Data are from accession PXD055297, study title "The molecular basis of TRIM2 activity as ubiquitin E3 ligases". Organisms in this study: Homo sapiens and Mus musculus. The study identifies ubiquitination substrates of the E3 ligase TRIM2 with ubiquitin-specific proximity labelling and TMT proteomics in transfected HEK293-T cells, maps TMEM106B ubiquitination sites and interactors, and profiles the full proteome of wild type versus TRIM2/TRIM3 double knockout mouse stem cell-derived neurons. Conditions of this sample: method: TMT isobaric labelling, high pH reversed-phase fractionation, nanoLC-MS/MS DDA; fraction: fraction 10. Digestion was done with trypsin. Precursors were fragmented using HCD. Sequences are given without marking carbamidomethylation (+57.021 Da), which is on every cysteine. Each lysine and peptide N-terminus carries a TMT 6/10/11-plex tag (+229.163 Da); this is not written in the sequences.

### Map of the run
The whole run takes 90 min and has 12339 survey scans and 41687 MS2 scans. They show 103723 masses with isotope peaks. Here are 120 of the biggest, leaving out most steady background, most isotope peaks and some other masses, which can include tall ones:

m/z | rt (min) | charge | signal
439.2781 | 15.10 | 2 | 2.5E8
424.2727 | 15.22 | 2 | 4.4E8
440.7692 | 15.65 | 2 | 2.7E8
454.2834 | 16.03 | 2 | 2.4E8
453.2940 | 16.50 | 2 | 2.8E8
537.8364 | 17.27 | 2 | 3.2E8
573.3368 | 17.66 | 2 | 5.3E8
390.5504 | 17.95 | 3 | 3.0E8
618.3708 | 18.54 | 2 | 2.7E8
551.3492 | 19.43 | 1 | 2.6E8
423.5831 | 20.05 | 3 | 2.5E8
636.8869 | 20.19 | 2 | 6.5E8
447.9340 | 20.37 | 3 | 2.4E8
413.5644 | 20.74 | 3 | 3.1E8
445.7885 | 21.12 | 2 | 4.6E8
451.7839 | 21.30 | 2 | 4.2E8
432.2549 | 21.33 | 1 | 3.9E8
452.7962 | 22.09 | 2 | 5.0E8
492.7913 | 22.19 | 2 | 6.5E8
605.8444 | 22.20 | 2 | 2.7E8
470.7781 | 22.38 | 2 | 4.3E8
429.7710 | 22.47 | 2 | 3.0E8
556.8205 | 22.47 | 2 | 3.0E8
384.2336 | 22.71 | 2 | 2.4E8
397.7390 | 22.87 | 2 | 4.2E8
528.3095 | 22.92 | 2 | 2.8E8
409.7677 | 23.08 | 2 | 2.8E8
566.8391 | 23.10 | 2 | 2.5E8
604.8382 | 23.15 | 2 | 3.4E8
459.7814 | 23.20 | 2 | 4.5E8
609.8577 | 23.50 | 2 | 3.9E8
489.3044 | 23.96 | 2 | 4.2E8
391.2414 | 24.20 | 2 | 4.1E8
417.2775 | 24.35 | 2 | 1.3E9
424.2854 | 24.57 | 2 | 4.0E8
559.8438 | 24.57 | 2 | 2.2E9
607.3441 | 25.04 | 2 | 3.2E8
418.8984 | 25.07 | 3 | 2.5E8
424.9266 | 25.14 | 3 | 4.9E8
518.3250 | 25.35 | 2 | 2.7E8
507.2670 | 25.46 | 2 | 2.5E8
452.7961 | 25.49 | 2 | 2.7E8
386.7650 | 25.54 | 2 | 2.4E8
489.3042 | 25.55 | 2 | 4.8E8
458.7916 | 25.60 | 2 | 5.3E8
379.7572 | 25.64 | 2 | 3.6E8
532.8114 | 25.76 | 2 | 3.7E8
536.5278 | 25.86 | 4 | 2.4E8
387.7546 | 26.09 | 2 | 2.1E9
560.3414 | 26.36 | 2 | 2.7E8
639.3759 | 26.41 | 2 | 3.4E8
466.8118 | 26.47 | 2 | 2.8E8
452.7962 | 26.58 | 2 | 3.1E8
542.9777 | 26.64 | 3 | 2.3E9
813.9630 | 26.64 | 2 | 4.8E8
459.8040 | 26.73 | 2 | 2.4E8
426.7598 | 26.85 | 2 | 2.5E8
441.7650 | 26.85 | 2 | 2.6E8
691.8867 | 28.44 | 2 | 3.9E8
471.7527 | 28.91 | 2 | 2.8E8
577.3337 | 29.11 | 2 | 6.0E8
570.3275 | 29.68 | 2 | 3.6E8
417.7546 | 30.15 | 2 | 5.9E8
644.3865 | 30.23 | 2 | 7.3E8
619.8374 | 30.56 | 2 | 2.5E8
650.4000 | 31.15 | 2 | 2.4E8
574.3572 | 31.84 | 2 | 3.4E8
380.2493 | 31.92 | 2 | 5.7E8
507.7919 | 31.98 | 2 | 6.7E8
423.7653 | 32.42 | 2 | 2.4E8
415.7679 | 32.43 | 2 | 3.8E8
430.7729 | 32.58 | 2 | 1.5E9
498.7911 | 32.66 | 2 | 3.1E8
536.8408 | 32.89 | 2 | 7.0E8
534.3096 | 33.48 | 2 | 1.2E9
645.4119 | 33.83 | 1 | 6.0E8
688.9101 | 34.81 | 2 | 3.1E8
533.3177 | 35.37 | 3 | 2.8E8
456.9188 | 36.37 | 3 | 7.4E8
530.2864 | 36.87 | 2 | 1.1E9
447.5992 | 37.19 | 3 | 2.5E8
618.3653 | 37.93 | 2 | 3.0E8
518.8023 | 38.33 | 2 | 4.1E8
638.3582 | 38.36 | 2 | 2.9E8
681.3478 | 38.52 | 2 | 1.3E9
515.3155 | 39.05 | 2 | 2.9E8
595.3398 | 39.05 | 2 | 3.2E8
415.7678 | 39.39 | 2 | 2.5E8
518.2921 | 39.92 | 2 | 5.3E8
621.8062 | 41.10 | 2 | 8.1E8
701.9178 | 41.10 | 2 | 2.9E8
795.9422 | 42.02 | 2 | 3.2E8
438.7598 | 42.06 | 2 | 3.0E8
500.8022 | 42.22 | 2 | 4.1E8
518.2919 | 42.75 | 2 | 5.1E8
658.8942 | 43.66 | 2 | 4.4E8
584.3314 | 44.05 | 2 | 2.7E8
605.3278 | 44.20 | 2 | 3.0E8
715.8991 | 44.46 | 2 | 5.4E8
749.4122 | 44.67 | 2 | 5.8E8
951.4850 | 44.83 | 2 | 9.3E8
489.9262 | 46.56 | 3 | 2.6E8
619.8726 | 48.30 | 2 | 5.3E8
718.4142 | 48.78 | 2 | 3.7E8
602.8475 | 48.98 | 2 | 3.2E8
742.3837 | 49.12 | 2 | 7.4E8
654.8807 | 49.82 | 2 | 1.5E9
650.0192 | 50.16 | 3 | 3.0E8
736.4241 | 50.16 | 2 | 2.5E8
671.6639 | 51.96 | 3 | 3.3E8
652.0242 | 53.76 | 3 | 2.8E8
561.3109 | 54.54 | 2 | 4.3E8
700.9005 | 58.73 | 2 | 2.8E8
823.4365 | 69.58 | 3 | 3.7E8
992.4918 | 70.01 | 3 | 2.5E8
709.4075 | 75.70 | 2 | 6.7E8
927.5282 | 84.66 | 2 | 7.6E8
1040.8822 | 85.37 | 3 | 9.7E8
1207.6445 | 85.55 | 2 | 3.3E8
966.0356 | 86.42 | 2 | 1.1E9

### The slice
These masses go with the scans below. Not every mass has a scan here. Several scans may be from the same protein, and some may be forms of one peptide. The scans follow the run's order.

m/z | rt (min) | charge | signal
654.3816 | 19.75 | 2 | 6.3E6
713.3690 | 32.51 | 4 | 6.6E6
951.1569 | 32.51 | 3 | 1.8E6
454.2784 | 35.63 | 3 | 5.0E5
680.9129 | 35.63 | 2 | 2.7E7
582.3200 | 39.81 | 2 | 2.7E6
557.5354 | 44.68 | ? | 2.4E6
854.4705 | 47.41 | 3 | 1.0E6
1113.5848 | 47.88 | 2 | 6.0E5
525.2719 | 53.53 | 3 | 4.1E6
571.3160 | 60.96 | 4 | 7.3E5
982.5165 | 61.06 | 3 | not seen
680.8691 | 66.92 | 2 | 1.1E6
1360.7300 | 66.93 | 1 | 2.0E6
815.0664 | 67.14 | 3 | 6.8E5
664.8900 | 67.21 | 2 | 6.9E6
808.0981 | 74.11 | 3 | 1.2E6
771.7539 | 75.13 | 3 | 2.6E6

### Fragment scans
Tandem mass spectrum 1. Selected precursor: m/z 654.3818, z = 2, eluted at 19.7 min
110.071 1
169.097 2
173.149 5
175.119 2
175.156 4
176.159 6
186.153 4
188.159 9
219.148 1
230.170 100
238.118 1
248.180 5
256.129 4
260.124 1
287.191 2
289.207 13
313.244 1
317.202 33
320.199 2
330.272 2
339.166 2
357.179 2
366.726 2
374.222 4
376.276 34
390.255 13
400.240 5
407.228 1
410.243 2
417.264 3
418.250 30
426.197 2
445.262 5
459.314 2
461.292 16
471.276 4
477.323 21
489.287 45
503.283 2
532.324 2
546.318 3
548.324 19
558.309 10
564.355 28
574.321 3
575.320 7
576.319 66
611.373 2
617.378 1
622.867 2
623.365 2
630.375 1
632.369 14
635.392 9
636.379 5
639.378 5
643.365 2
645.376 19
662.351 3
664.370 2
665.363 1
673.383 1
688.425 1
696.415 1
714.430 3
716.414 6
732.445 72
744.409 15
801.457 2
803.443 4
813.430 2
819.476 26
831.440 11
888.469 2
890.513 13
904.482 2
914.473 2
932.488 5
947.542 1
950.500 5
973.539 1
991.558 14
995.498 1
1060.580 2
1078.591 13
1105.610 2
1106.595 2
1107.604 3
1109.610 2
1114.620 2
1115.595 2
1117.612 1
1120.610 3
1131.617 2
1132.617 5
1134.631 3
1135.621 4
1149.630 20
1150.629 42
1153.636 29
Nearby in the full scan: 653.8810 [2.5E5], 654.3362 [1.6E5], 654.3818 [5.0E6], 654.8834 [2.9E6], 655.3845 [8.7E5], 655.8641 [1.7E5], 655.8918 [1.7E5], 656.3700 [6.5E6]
Fragment matches: 169.097 is internal PA | 230.170 is tag ion | 238.118 is internal ASP-H2O | 256.129 is internal ASP | 260.124 is internal TAS | 289.207 is a_1 | 317.202 is b_1 | 357.179 is internal TASP | 366.726 is y_5++ | 376.276 is y_1 | 390.255 is a_2 | 400.240 is b_2-H2O | 410.243 is y_6++ | 418.250 is b_2 | 459.314 is y_2-H2O | 461.292 is a_3 | 471.276 is b_3-H2O | 477.323 is y_2 | 489.287 is b_3 | 548.324 is a_4 | 558.309 is b_4-H2O | 564.355 is y_3 | 576.319 is b_4 | 617.378 is y_4-H2O | 635.392 is y_4 | 645.376 is precursor-H2O++ | 714.430 is y_5-H2O | 716.414 is a_6 | 732.445 is y_5 | 744.409 is b_6 | 803.443 is a_7 | 813.430 is b_7-H2O | 819.476 is y_6 | 831.440 is b_7 | 890.513 is y_7 | 914.473 is b_8-H2O | 932.488 is b_8 | 991.558 is y_8
Proposed sequence: STASPASTK 0.99

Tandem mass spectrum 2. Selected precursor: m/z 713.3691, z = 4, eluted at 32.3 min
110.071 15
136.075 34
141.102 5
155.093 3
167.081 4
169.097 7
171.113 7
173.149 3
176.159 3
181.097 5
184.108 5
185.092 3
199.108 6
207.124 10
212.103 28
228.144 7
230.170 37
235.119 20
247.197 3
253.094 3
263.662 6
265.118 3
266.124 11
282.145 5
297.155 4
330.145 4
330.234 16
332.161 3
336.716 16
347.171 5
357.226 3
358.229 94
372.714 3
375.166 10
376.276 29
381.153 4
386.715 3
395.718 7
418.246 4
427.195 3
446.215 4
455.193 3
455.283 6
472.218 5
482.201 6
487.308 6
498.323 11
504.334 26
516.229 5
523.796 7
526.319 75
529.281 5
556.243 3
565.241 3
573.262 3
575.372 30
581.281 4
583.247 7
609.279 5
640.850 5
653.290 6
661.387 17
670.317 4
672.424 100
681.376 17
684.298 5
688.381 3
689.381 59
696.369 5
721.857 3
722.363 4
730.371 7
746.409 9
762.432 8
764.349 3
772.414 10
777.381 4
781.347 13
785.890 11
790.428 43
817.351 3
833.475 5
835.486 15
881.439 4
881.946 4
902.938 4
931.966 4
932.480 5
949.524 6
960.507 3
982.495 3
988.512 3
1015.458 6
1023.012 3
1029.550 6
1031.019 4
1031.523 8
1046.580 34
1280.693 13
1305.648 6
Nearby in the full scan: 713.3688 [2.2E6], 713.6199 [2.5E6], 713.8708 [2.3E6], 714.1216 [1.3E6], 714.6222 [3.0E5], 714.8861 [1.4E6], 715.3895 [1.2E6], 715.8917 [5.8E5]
Fragment matches: 110.071 is immonium H | 136.075 is immonium Y | 141.102 is internal PA-CO | 169.097 is internal PA | 171.113 is internal TP-CO | 181.097 is internal TP-H2O | 184.108 is internal PN-CO | 199.108 is internal TP | 207.124 is internal PH-CO | 212.103 is internal PN | 230.170 is tag ion | 235.119 is internal PH | 253.094 is internal DH | 265.118 is internal YT | 266.124 is internal HQ | 297.155 is internal PAQ | 330.234 is a_1 | 332.161 is internal PAY | 336.716 is y_4++ | 358.229 is b_1 | 375.166 is internal PNY | 376.276 is y_1 | 381.153 is internal DHQ | 418.246 is y_5++ | 446.215 is internal PHPN | 455.283 is b_2 | 472.218 is internal PNYP | 482.201 is internal TDHQ | 487.308 is y_2-NH3 | 498.323 is a_3 | 504.334 is y_2 | 516.229 is internal PTTTD | 523.796 is y_7++ | 526.319 is b_3 | 575.372 is y_3 | 609.279 is internal PHPNY | 640.850 is y_9++ | 653.290 is internal PTTTDH | 661.387 is a_4 | 672.424 is y_4 | 689.381 is b_4 | 696.369 is y_10-NH3++ | 721.857 is b_11++ | 722.363 is b_11++ isotope | 762.432 is a_5 | 772.414 is b_5-H2O | 777.381 is b_12-NH3++ | 785.890 is b_12++ | 790.428 is b_5 | 835.486 is y_5 | 881.439 is y_13++ | 881.946 is y_13++ isotope | 902.938 is b_14++ | 931.966 is y_14++ | 949.524 is y_6 | 982.495 is y_15++ | 1029.550 is y_7-NH3 | 1031.019 is y_16++ | 1031.523 is y_16++ isotope | 1046.580 is y_7 | 1280.693 is y_9 | 1305.648 is b_10
Proposed sequence: QPAYTPTTTDHQPHPNYPAQK 0.99

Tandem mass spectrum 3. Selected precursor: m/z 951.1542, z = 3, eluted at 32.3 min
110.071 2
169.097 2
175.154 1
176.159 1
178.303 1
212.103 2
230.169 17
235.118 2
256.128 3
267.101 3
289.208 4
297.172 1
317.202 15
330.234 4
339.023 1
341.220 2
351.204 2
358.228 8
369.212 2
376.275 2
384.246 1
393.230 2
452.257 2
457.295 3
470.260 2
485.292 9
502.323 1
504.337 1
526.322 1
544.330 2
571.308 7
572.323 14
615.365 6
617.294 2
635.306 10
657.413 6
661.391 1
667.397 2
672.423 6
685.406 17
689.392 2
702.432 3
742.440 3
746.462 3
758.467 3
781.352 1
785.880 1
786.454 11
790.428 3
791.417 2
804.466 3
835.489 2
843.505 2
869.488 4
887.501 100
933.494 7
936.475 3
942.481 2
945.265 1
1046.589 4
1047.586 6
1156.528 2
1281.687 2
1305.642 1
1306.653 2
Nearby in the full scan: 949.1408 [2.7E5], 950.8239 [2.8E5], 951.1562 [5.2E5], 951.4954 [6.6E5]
Fragment matches: 110.071 is immonium H | 230.169 is tag ion | 330.234 is a_1 | 358.228 is b_1 | 376.275 is y_1 | 504.337 is y_2 | 526.322 is b_3 | 661.391 is a_4 | 672.423 is y_4 | 689.392 is b_4 | 785.880 is b_12++ | 790.428 is b_5 | 835.489 is y_5 | 869.488 is b_6-H2O | 942.481 is b_15-H2O++ | 1046.589 is y_7 | 1047.586 is y_7 isotope | 1305.642 is b_10 | 1306.653 is b_10 isotope
Proposed sequence: QPAYTPTTTDHQPHPNYPAQK as its M+1 isotope 0.80 or QPAYTPTTTDHQPHPN(deam)YPAQK 0.05 or anything else 0.15
The 1 Da shift has two readings: isotope or deamidation.

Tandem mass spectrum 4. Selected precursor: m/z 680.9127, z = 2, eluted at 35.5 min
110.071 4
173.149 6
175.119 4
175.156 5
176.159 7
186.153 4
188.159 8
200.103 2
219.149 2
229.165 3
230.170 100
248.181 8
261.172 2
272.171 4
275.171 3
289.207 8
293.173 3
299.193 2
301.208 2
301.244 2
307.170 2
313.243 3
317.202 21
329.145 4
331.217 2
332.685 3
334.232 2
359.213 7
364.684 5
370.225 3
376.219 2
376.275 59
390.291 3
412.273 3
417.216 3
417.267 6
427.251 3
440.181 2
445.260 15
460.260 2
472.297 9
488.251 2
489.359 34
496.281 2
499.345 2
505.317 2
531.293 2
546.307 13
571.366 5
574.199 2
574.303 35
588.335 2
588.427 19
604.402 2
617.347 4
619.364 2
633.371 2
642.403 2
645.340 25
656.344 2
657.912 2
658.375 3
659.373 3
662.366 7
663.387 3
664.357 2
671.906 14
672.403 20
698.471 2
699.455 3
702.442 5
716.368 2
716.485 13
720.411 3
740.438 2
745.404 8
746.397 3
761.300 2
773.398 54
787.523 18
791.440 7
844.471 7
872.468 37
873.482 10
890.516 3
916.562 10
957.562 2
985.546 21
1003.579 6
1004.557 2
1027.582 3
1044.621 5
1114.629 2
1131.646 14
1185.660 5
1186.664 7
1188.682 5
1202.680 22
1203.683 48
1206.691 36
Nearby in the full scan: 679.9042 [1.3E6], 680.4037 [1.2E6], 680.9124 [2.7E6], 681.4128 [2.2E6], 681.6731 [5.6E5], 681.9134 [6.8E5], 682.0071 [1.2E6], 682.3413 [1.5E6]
Fragment matches: 200.103 is internal AQ | 230.170 is tag ion | 289.207 is a_1 | 317.202 is b_1 | 329.145 is internal QEA | 376.275 is y_1 | 417.267 is a_2 | 427.251 is b_2-H2O | 445.260 is b_2 | 489.359 is y_2 | 546.307 is a_3 | 574.303 is b_3 | 588.427 is y_3 | 617.347 is a_4 | 645.340 is b_4 | 671.906 is precursor-H2O++ | 672.403 is precursor-NH3++ | 698.471 is y_4-H2O | 699.455 is y_4-NH3 | 716.485 is y_4 | 745.404 is a_5 | 773.398 is b_5 | 787.523 is y_5 | 844.471 is a_6 | 872.468 is b_6 | 916.562 is y_6 | 957.562 is a_7 | 985.546 is b_7 | 1044.621 is y_7
Proposed sequence: SQEAQVLK 0.99

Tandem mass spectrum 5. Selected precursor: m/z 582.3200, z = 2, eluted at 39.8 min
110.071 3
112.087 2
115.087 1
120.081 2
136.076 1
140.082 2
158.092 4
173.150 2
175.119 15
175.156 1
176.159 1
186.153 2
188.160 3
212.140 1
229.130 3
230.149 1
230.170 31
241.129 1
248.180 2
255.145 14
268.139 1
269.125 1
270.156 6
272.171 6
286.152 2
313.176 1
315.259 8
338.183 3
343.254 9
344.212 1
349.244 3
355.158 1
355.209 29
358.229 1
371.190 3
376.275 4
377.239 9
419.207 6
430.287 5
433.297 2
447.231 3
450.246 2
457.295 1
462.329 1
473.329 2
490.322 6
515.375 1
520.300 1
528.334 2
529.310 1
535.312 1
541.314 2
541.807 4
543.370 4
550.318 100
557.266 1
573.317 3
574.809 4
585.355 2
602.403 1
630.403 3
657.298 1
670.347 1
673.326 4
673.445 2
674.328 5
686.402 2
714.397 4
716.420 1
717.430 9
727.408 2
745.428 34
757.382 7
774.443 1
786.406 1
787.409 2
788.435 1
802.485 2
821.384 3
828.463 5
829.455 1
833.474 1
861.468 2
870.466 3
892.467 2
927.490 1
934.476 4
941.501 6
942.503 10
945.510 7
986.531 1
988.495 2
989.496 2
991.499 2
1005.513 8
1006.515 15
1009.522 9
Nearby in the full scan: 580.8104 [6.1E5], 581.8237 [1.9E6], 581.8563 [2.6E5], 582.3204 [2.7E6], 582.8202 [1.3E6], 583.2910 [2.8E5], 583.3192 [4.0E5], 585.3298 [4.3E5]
Fragment matches: 112.087 is immonium R-NH3 | 158.092 is y_1-NH3 | 175.119 is y_1 | 230.170 is tag ion | 255.145 is y_2-NH3 | 272.171 is y_2 | 315.259 is a_1 | 343.254 is b_1 | 355.209 is y_3-CH4SO | 419.207 is y_3 | 430.287 is b_2 | 515.375 is a_3 | 543.370 is b_3 | 550.318 is precursor-CH4SO++ | 557.266 is y_5-CH4SO | 573.317 is precursor-H2O++ | 630.403 is b_4 | 717.430 is a_5 | 745.428 is b_5 | 757.382 is y_7-CH4SO | 821.384 is y_7 | 828.463 is b_6-CH4SO | 892.467 is b_6
Proposed sequence: ISLSDM(ox)PR 0.99
Looks chimeric with: FIPEGSQR, charge 2, m/z 581.82; its peaks: 447.231 is y_4 | 490.322 is b_2 | 673.326 is y_6 | 716.420 is b_4 | 786.406 is y_7

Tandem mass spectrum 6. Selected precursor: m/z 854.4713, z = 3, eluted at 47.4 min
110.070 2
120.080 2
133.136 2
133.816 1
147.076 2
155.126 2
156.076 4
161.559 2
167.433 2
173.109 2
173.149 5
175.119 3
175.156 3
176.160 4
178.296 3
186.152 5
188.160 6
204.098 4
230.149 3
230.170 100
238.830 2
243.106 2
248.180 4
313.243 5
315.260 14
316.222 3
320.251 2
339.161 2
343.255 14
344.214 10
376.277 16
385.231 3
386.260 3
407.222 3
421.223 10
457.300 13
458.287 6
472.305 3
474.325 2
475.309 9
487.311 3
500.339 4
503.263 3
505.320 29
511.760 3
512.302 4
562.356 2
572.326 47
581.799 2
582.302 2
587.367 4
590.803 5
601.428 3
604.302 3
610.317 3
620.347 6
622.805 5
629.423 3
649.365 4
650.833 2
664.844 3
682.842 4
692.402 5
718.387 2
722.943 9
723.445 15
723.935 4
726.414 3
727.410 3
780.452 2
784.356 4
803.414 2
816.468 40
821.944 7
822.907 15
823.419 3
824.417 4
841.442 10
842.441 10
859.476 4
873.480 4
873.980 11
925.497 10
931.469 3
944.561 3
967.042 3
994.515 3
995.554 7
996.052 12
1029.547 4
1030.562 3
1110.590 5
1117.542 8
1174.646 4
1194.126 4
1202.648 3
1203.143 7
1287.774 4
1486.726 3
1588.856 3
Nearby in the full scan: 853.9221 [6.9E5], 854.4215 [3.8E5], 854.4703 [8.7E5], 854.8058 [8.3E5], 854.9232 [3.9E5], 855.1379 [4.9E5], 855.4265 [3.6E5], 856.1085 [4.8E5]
Fragment matches: 230.170 is tag ion | 315.260 is a_1 | 343.255 is b_1 | 376.277 is y_1 | 457.300 is b_2 | 487.311 is y_2-H2O | 505.320 is y_2 | 572.326 is b_3 | 587.367 is y_6++ | 620.347 is y_3 | 629.423 is internal GTLK | 722.943 is y_9++ | 723.445 is y_9++ isotope | 780.452 is y_10++ | 803.414 is b_6 | 816.468 is y_5 | 873.480 is b_13++ | 931.469 is b_7 | 967.042 is y_14++ | 995.554 is y_15++ | 996.052 is y_15++ isotope | 1117.542 is b_9
Proposed sequence: INN(deam)GSSQADGTLKPVDEK 0.98

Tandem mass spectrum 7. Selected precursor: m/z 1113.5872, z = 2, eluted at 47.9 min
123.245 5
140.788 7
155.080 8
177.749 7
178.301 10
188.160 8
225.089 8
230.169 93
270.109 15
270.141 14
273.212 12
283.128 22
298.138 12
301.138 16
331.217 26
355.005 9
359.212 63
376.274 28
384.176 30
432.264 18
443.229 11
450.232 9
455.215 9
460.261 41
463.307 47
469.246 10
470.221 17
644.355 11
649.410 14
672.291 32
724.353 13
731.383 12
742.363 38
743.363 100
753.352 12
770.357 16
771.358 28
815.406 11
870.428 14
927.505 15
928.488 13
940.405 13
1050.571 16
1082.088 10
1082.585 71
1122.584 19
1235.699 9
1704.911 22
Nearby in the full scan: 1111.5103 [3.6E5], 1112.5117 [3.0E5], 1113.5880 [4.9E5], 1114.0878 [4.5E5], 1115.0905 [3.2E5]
Fragment matches: 230.169 is tag ion | 331.217 is a_1 | 359.212 is b_1 | 376.274 is y_1 | 432.264 is a_2 | 460.261 is b_2 | 463.307 is y_2 | 644.355 is b_4 | 649.410 is y_4 | 731.383 is b_5 | 1122.584 is y_9 | 1235.699 is y_10
Proposed sequence: ETPSSM(ox)LLGSNQSSVSK 0.99

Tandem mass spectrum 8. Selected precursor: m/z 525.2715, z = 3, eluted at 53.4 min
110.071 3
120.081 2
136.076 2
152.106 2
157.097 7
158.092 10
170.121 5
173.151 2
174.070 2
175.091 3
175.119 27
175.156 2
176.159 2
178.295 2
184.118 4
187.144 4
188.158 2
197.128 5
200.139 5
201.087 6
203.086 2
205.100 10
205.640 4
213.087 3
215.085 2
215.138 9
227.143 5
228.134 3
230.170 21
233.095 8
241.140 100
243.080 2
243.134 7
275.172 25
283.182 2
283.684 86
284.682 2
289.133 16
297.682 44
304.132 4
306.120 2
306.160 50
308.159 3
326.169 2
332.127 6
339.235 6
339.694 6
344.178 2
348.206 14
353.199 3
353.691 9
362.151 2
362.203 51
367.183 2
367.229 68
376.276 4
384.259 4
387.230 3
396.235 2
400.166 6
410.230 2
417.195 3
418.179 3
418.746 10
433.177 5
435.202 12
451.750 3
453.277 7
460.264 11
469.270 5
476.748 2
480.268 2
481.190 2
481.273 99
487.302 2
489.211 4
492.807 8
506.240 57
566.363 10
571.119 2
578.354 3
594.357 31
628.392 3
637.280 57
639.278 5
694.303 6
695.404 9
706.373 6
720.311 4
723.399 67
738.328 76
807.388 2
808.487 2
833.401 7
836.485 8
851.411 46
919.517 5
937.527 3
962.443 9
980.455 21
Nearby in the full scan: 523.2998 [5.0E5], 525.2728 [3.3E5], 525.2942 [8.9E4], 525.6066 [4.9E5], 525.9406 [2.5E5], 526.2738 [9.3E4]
Fragment matches: 110.071 is immonium H | 158.092 is y_1-NH3 | 175.091 is internal MA-CO | 175.119 is y_1 | 184.118 is b_1++ | 187.144 is internal LT-CO | 197.128 is internal LT-H2O | 200.139 is internal NL-CO | 201.087 is internal AE | 203.086 is internal MA | 205.100 is internal TM-CO | 215.085 is internal TM-H2O | 215.138 is internal LT | 228.134 is internal NL | 230.170 is tag ion | 233.095 is internal TM | 241.140 is b_2++ | 243.134 is internal LE | 289.133 is y_2-NH3 | 297.682 is b_3++ | 304.132 is internal TMA | 306.160 is y_2 | 332.127 is internal MAE | 339.235 is a_1 | 353.199 is b_4-H2O++ | 353.691 is b_4-NH3++ | 362.203 is b_4++ | 367.229 is b_1 | 410.230 is b_5-NH3++ | 417.195 is y_3-H2O | 418.179 is y_3-NH3 | 418.746 is b_5++ | 433.177 is internal TMAE | 435.202 is y_3 | 453.277 is a_2 | 460.264 is b_6-H2O++ | 469.270 is b_6++ | 481.273 is b_2 | 489.211 is y_4-NH3 | 506.240 is y_4 | 566.363 is a_3 | 594.357 is b_3 | 637.280 is y_5 | 695.404 is a_4 | 706.373 is b_4-NH3 | 720.311 is y_6-H2O | 723.399 is b_4 | 738.328 is y_6 | 808.487 is a_5 | 833.401 is y_7-H2O | 836.485 is b_5 | 851.411 is y_7 | 919.517 is b_6-H2O | 937.527 is b_6 | 962.443 is y_8-H2O | 980.455 is y_8
Proposed sequence: HNLELTMAEMR 0.99

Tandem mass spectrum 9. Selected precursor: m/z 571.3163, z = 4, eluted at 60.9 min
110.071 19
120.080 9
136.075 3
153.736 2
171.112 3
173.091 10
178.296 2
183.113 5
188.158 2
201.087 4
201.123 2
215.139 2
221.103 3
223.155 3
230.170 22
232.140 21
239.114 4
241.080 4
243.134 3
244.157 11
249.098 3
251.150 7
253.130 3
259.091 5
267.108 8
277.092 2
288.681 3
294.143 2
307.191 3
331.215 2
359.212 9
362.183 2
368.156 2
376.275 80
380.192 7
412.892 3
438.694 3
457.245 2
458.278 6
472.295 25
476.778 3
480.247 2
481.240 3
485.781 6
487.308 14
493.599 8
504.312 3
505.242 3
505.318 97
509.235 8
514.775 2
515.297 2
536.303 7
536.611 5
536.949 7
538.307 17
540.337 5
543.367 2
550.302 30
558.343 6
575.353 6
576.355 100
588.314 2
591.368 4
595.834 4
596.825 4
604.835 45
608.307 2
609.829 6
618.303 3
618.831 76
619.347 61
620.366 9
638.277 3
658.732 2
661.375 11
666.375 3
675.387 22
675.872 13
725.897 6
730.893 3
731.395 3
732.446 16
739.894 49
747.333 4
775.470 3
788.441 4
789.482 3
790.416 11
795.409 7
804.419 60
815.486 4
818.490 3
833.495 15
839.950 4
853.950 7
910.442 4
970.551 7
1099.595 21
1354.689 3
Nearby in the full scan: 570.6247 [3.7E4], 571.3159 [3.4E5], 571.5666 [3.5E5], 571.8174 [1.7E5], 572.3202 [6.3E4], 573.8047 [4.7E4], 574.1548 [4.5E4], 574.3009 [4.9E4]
Fragment matches: 110.071 is immonium H | 120.080 is immonium F | 171.112 is internal VA | 173.091 is internal AE-CO | 201.087 is internal AE | 215.139 is internal IT | 221.103 is internal TH-H2O | 223.155 is internal HL-CO | 230.170 is tag ion | 239.114 is internal TH | 241.080 is internal EE-H2O | 243.134 is internal LE | 244.157 is y_2-H2O++ | 249.098 is internal HE-H2O | 251.150 is internal HL | 259.091 is internal EE | 267.108 is internal HE | 288.681 is y_3++ | 331.215 is a_1 | 359.212 is b_1 | 362.183 is internal EHL-H2O | 368.156 is internal THE | 376.275 is y_1 | 380.192 is internal EHL | 412.892 is b_8+++ | 472.295 is b_2 | 476.778 is b_6-H2O++ | 481.240 is internal ITHE | 485.781 is b_6++ | 487.308 is y_2-H2O | 493.599 is b_10+++ | 505.318 is y_2 | 509.235 is internal EHLE | 536.611 is b_11+++ | 536.949 is b_11+++ isotope | 550.302 is b_7++ | 558.343 is y_3-H2O | 576.355 is y_3 | 591.368 is a_3 | 609.829 is b_8-H2O++ | 618.831 is b_8++ | 730.893 is b_10-H2O++ | 731.395 is b_10-H2O++ isotope | 732.446 is b_4 | 739.894 is b_10++ | 795.409 is b_11-H2O++ | 804.419 is b_11++ | 815.486 is b_5-H2O | 833.495 is b_5 | 853.950 is b_12++ | 970.551 is b_6 | 1099.595 is b_7
Proposed sequence: ELFITHEHLEEVAEK 0.99

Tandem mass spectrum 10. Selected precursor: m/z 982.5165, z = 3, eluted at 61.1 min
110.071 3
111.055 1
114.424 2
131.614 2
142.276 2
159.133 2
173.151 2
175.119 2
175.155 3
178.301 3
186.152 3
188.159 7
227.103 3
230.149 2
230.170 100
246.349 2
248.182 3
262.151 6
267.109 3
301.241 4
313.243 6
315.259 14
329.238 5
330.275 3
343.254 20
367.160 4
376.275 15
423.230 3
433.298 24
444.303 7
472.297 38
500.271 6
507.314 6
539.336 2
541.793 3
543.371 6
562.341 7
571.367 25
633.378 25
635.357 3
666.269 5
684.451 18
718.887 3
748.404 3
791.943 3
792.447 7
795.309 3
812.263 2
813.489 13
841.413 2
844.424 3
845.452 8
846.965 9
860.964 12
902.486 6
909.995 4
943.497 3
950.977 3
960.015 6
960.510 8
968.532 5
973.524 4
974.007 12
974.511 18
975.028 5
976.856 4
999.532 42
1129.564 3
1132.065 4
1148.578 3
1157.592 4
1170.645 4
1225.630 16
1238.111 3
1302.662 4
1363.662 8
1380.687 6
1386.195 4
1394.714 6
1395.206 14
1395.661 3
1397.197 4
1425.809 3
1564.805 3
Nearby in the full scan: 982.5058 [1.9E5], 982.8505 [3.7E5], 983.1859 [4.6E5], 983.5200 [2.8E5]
Fragment matches: 227.103 is internal PE | 230.170 is tag ion | 315.259 is a_1 | 343.254 is b_1 | 367.160 is internal PGPD | 376.275 is y_1 | 423.230 is y_6++ | 433.298 is y_2 | 444.303 is a_2 | 472.297 is b_2 | 500.271 is y_8++ | 543.371 is a_3 | 562.341 is y_3 | 571.367 is b_3 | 633.378 is y_4 | 684.451 is b_4 | 748.404 is y_5 | 791.943 is y_11++ | 813.489 is b_5 | 845.452 is y_6 | 860.964 is b_11++ | 902.486 is y_7 | 943.497 is y_14++ | 973.524 is b_6 | 974.007 is b_13++ | 974.511 is b_13++ isotope | 999.532 is y_8 | 1148.578 is b_17-NH3++ | 1225.630 is y_10 | 1363.662 is b_10
Proposed sequence: LEVLECSSSEKPEPGPDAEGK 0.99

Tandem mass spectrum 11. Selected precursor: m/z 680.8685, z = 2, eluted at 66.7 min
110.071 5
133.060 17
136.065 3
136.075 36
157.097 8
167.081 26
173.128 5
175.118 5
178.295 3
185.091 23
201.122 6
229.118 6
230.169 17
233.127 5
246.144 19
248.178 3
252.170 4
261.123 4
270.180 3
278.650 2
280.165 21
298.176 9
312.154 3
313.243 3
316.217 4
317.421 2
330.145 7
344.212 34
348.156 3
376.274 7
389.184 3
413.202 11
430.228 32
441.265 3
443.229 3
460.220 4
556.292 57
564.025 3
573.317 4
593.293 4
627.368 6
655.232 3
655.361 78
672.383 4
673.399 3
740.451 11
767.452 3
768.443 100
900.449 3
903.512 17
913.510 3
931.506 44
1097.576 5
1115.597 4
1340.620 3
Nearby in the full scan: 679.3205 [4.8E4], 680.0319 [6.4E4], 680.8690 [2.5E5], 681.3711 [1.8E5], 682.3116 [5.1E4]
Fragment matches: 133.060 is y_1 | 136.075 is immonium Y | 157.097 is internal PS-CO | 167.081 is internal PS-H2O | 173.128 is internal SL-CO | 185.091 is internal PS | 201.122 is internal SL | 229.118 is y_2-NH3 | 230.169 is tag ion | 233.127 is internal YP-CO | 246.144 is y_2 | 261.123 is internal YP | 280.165 is internal PSL-H2O | 298.176 is internal PSL | 312.154 is internal PDV | 316.217 is a_1 | 330.145 is internal YPS-H2O | 344.212 is b_1 | 348.156 is internal YPS | 413.202 is y_4-NH3 | 430.228 is y_4 | 441.265 is b_2 | 556.292 is b_3 | 593.293 is y_5 | 627.368 is a_4 | 655.361 is b_4 | 740.451 is a_5 | 768.443 is b_5 | 903.512 is a_6 | 931.506 is b_6 | 1097.576 is b_8-H2O | 1115.597 is b_8
Proposed sequence: NPDVLYPSLN 0.99

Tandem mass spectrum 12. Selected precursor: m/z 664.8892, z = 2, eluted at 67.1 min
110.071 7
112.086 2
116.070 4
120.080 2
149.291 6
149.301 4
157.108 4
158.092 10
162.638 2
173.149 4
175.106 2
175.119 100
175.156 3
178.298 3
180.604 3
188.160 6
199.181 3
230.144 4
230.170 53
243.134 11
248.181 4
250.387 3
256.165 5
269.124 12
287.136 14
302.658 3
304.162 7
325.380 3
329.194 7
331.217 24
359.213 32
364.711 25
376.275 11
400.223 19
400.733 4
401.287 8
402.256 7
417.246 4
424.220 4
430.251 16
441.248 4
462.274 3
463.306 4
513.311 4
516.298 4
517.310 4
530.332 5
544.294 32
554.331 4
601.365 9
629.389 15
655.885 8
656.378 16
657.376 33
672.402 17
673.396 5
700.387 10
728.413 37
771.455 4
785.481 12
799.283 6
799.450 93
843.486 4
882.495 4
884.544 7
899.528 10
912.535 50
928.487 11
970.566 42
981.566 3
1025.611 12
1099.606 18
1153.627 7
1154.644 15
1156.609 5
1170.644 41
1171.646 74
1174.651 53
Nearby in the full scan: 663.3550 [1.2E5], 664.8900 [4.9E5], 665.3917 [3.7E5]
Fragment matches: 112.086 is immonium R-NH3 | 157.108 is y_1-H2O | 158.092 is y_1-NH3 | 175.119 is y_1 | 230.170 is tag ion | 243.134 is internal IE | 256.165 is internal LAA | 287.136 is y_2-NH3 | 304.162 is y_2 | 331.217 is a_1 | 359.213 is b_1 | 400.223 is y_3-NH3 | 402.256 is a_2 | 417.246 is y_3 | 430.251 is b_2 | 513.311 is y_4-NH3 | 516.298 is a_3 | 530.332 is y_4 | 544.294 is b_3 | 601.365 is y_5 | 655.885 is precursor-H2O++ | 656.378 is precursor-NH3++ | 657.376 is b_4 | 672.402 is y_6 | 728.413 is b_5 | 771.455 is a_6 | 785.481 is y_7 | 799.450 is b_6 | 882.495 is y_8-NH3 | 884.544 is a_7 | 899.528 is y_8 | 912.535 is b_7 | 970.566 is y_9 | 1025.611 is b_8 | 1154.644 is b_9
Proposed sequence: EANLAAIIER 0.99

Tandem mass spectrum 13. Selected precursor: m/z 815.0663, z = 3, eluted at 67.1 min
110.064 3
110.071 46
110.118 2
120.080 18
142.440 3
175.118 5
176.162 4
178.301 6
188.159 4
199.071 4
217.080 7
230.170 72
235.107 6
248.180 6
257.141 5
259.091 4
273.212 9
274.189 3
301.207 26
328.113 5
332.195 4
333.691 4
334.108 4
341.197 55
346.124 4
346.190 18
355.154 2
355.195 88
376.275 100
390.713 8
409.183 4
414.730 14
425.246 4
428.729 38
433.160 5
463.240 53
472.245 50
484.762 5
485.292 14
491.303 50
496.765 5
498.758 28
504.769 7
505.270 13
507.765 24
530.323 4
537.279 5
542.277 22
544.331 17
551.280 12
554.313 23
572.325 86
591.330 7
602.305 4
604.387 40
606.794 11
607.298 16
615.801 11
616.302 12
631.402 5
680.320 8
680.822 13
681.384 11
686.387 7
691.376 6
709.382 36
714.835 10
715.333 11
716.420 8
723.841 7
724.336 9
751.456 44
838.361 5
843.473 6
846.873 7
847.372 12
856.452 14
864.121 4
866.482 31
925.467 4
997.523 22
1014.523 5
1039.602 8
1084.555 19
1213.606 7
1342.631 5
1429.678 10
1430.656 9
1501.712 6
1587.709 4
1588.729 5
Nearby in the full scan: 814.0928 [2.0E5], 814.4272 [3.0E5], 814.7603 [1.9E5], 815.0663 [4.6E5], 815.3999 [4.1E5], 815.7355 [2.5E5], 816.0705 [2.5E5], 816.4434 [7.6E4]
Fragment matches: 110.071 is immonium H | 120.080 is immonium F | 199.071 is internal SE-H2O | 217.080 is internal SE | 230.170 is tag ion | 235.107 is internal FS | 259.091 is internal EE | 273.212 is a_1 | 301.207 is b_1 | 328.113 is internal SEE-H2O | 334.108 is internal SMD | 346.124 is internal SEE | 346.190 is b_5-H2O++ | 355.195 is b_5++ | 376.275 is y_1 | 409.183 is internal PSSH | 428.729 is b_6++ | 433.160 is internal SEES | 463.240 is b_7-H2O++ | 472.245 is b_7++ | 485.292 is b_3 | 491.303 is y_2 | 498.758 is b_8-H2O++ | 507.765 is b_8++ | 542.277 is b_9-H2O++ | 544.331 is a_4 | 551.280 is b_9++ | 554.313 is b_4-H2O | 572.325 is b_4 | 604.387 is y_3 | 606.794 is b_10-H2O++ | 607.298 is y_8++ | 615.801 is b_10++ | 616.302 is b_10++ isotope | 680.320 is b_11++ | 680.822 is b_11++ isotope | 681.384 is a_5 | 691.376 is b_5-H2O | 709.382 is b_5 | 714.835 is b_12-H2O++ | 715.333 is y_10++ | 723.841 is b_12++ | 751.456 is y_4 | 846.873 is b_14++ | 847.372 is b_14++ isotope | 856.452 is b_6 | 866.482 is y_5 | 925.467 is b_7-H2O | 997.523 is y_6 | 1014.523 is b_8 | 1084.555 is y_7 | 1213.606 is y_8 | 1342.631 is y_9 | 1429.678 is y_10
Proposed sequence: APSSHFSASEESMDFLDK 0.99

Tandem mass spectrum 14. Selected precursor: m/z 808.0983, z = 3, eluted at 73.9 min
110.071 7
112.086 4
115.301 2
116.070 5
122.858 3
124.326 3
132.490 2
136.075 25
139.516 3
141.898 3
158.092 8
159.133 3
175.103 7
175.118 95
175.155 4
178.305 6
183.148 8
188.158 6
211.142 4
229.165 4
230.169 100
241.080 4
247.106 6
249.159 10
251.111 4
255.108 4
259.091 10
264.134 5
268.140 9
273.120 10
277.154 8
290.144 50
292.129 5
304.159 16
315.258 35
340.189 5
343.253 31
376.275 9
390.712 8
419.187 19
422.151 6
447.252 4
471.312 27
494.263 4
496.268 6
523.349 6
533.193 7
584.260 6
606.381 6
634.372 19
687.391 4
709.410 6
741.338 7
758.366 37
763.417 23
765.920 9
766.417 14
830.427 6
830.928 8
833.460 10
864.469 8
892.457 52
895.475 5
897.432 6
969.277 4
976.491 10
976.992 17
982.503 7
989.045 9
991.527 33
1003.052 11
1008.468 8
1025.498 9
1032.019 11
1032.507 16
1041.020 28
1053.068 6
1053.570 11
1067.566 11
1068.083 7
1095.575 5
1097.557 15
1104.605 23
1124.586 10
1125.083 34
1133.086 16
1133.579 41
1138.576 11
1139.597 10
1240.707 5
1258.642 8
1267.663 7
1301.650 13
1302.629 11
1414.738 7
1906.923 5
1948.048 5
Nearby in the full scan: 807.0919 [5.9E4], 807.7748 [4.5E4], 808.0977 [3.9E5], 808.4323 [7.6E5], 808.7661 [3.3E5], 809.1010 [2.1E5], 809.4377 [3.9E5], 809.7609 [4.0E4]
Fragment matches: 112.086 is immonium R-NH3 | 136.075 is immonium Y | 158.092 is y_1-NH3 | 175.118 is y_1 | 183.148 is internal PI-CO | 211.142 is internal PI | 230.169 is tag ion | 241.080 is internal EE-H2O | 249.159 is internal LY-CO | 259.091 is internal EE | 264.134 is internal QY-CO | 273.120 is y_2-NH3 | 277.154 is internal LY | 290.144 is y_2 | 292.129 is internal QY | 315.258 is a_1 | 343.253 is b_1 | 419.187 is y_3 | 471.312 is b_2 | 606.381 is a_3 | 634.372 is b_3 | 741.338 is y_6-NH3 | 758.366 is y_6 | 763.417 is b_4 | 765.920 is y_12++ | 766.417 is y_12++ isotope | 830.427 is y_13++ | 830.928 is y_13++ isotope | 864.469 is a_5 | 892.457 is b_5 | 897.432 is y_7-NH3 | 976.491 is y_15++ | 976.992 is y_15++ isotope | 991.527 is b_6 | 1025.498 is y_8-NH3 | 1104.605 is b_7 | 1124.586 is b_16++ | 1138.576 is y_9-NH3 | 1267.663 is b_8 | 1301.650 is y_10-NH3 | 1414.738 is y_11-NH3
Proposed sequence: IQYEEVLYIQRPIEEDR 0.99

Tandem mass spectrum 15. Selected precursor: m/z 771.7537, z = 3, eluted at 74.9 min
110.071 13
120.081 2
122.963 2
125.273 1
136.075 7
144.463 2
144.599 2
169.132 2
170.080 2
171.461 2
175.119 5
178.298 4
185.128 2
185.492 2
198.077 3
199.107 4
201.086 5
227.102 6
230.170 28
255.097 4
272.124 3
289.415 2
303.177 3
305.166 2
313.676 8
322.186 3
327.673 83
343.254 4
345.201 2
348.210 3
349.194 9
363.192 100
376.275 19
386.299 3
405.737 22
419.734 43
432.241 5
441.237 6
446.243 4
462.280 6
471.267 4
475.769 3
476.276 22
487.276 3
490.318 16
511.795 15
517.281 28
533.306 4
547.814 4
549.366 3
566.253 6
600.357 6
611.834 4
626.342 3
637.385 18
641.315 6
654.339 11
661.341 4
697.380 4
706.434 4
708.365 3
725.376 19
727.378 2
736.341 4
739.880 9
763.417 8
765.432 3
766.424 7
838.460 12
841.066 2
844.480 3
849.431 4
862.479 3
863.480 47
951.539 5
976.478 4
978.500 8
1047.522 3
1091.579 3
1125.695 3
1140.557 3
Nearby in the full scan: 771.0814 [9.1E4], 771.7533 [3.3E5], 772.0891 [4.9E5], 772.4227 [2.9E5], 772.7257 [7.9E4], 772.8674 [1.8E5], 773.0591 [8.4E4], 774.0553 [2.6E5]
Fragment matches: 110.071 is immonium H | 120.081 is immonium F | 185.128 is internal AI | 199.107 is internal PE-CO | 201.086 is internal AE | 227.102 is internal PE | 230.170 is tag ion | 272.124 is internal AAE | 322.186 is internal HAI | 327.673 is b_4++ | 363.192 is b_5++ | 376.275 is y_1 | 419.734 is b_6++ | 432.241 is y_5++ | 446.243 is b_2 | 476.276 is b_7++ | 490.318 is y_2 | 511.795 is b_8++ | 517.281 is b_3 | 611.834 is b_10++ | 626.342 is a_4 | 637.385 is y_3 | 654.339 is b_4 | 697.380 is a_5 | 725.376 is b_5 | 766.424 is y_4 | 838.460 is b_6 | 863.480 is y_5 | 951.539 is b_7 | 978.500 is y_6
Proposed sequence: DTAHAIIAAELDPEFNK 0.99

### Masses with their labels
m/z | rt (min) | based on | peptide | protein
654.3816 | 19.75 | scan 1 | STASPASTK | Zmynd8
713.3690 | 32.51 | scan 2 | QPAYTPTTTDHQPHPNYPAQK | Zmynd8
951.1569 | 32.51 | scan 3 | QPAYTPTTTDHQPHPNYPAQK as its M+1 isotope (uncertain) | Zmynd8
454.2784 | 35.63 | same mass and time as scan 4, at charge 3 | SQEAQVLK | Stmn2
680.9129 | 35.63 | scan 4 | SQEAQVLK | Stmn2
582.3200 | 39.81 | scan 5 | ISLSDM(ox)PR | Zmynd8
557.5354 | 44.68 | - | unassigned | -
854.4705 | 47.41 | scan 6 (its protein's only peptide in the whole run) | INN(deam)GSSQADGTLKPVDEK | Kcnma1 (rests on one peptide)
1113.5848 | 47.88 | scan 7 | ETPSSM(ox)LLGSNQSSVSK | Zmynd8
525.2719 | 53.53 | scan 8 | HNLELTMAEMR | Zmynd8
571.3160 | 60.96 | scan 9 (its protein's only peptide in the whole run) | ELFITHEHLEEVAEK | Haus3 (rests on one peptide)
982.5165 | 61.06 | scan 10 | LEVLECSSSEKPEPGPDAEGK | Atad2b
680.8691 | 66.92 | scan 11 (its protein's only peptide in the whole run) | NPDVLYPSLN | Alg2 (rests on one peptide)
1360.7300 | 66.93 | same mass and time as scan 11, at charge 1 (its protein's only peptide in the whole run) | NPDVLYPSLN | Alg2 (rests on one peptide)
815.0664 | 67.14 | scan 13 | APSSHFSASEESMDFLDK | Zmynd8
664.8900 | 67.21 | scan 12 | EANLAAIIER | Stmn2
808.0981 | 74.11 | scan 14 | IQYEEVLYIQRPIEEDR | Atad2b
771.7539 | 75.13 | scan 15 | DTAHAIIAAELDPEFNK | Atad2b

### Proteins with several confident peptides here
- Scans 1, 2, 3, 5, 7, 8 and 13: 6 peptides of Protein kinase C binding protein 1 (Zmynd8, Q80Y82). These scans cover residues 448-455, 478-504, 1019-1029, 1165-1181 and 1186-1206 of its 1255 residues.
- Scans 4 and 12: 2 peptides of Stathmin-2 (Stmn2, P55821). These scans cover residues 97-104 and 147-156 of its 179 residues.
- Scans 10, 14 and 15: 3 peptides of ATPase family, AAA domain containing 2B (Atad2b, E9Q166). These scans cover residues 889-905, 1059-1075 and 1334-1354 of its 1460 residues.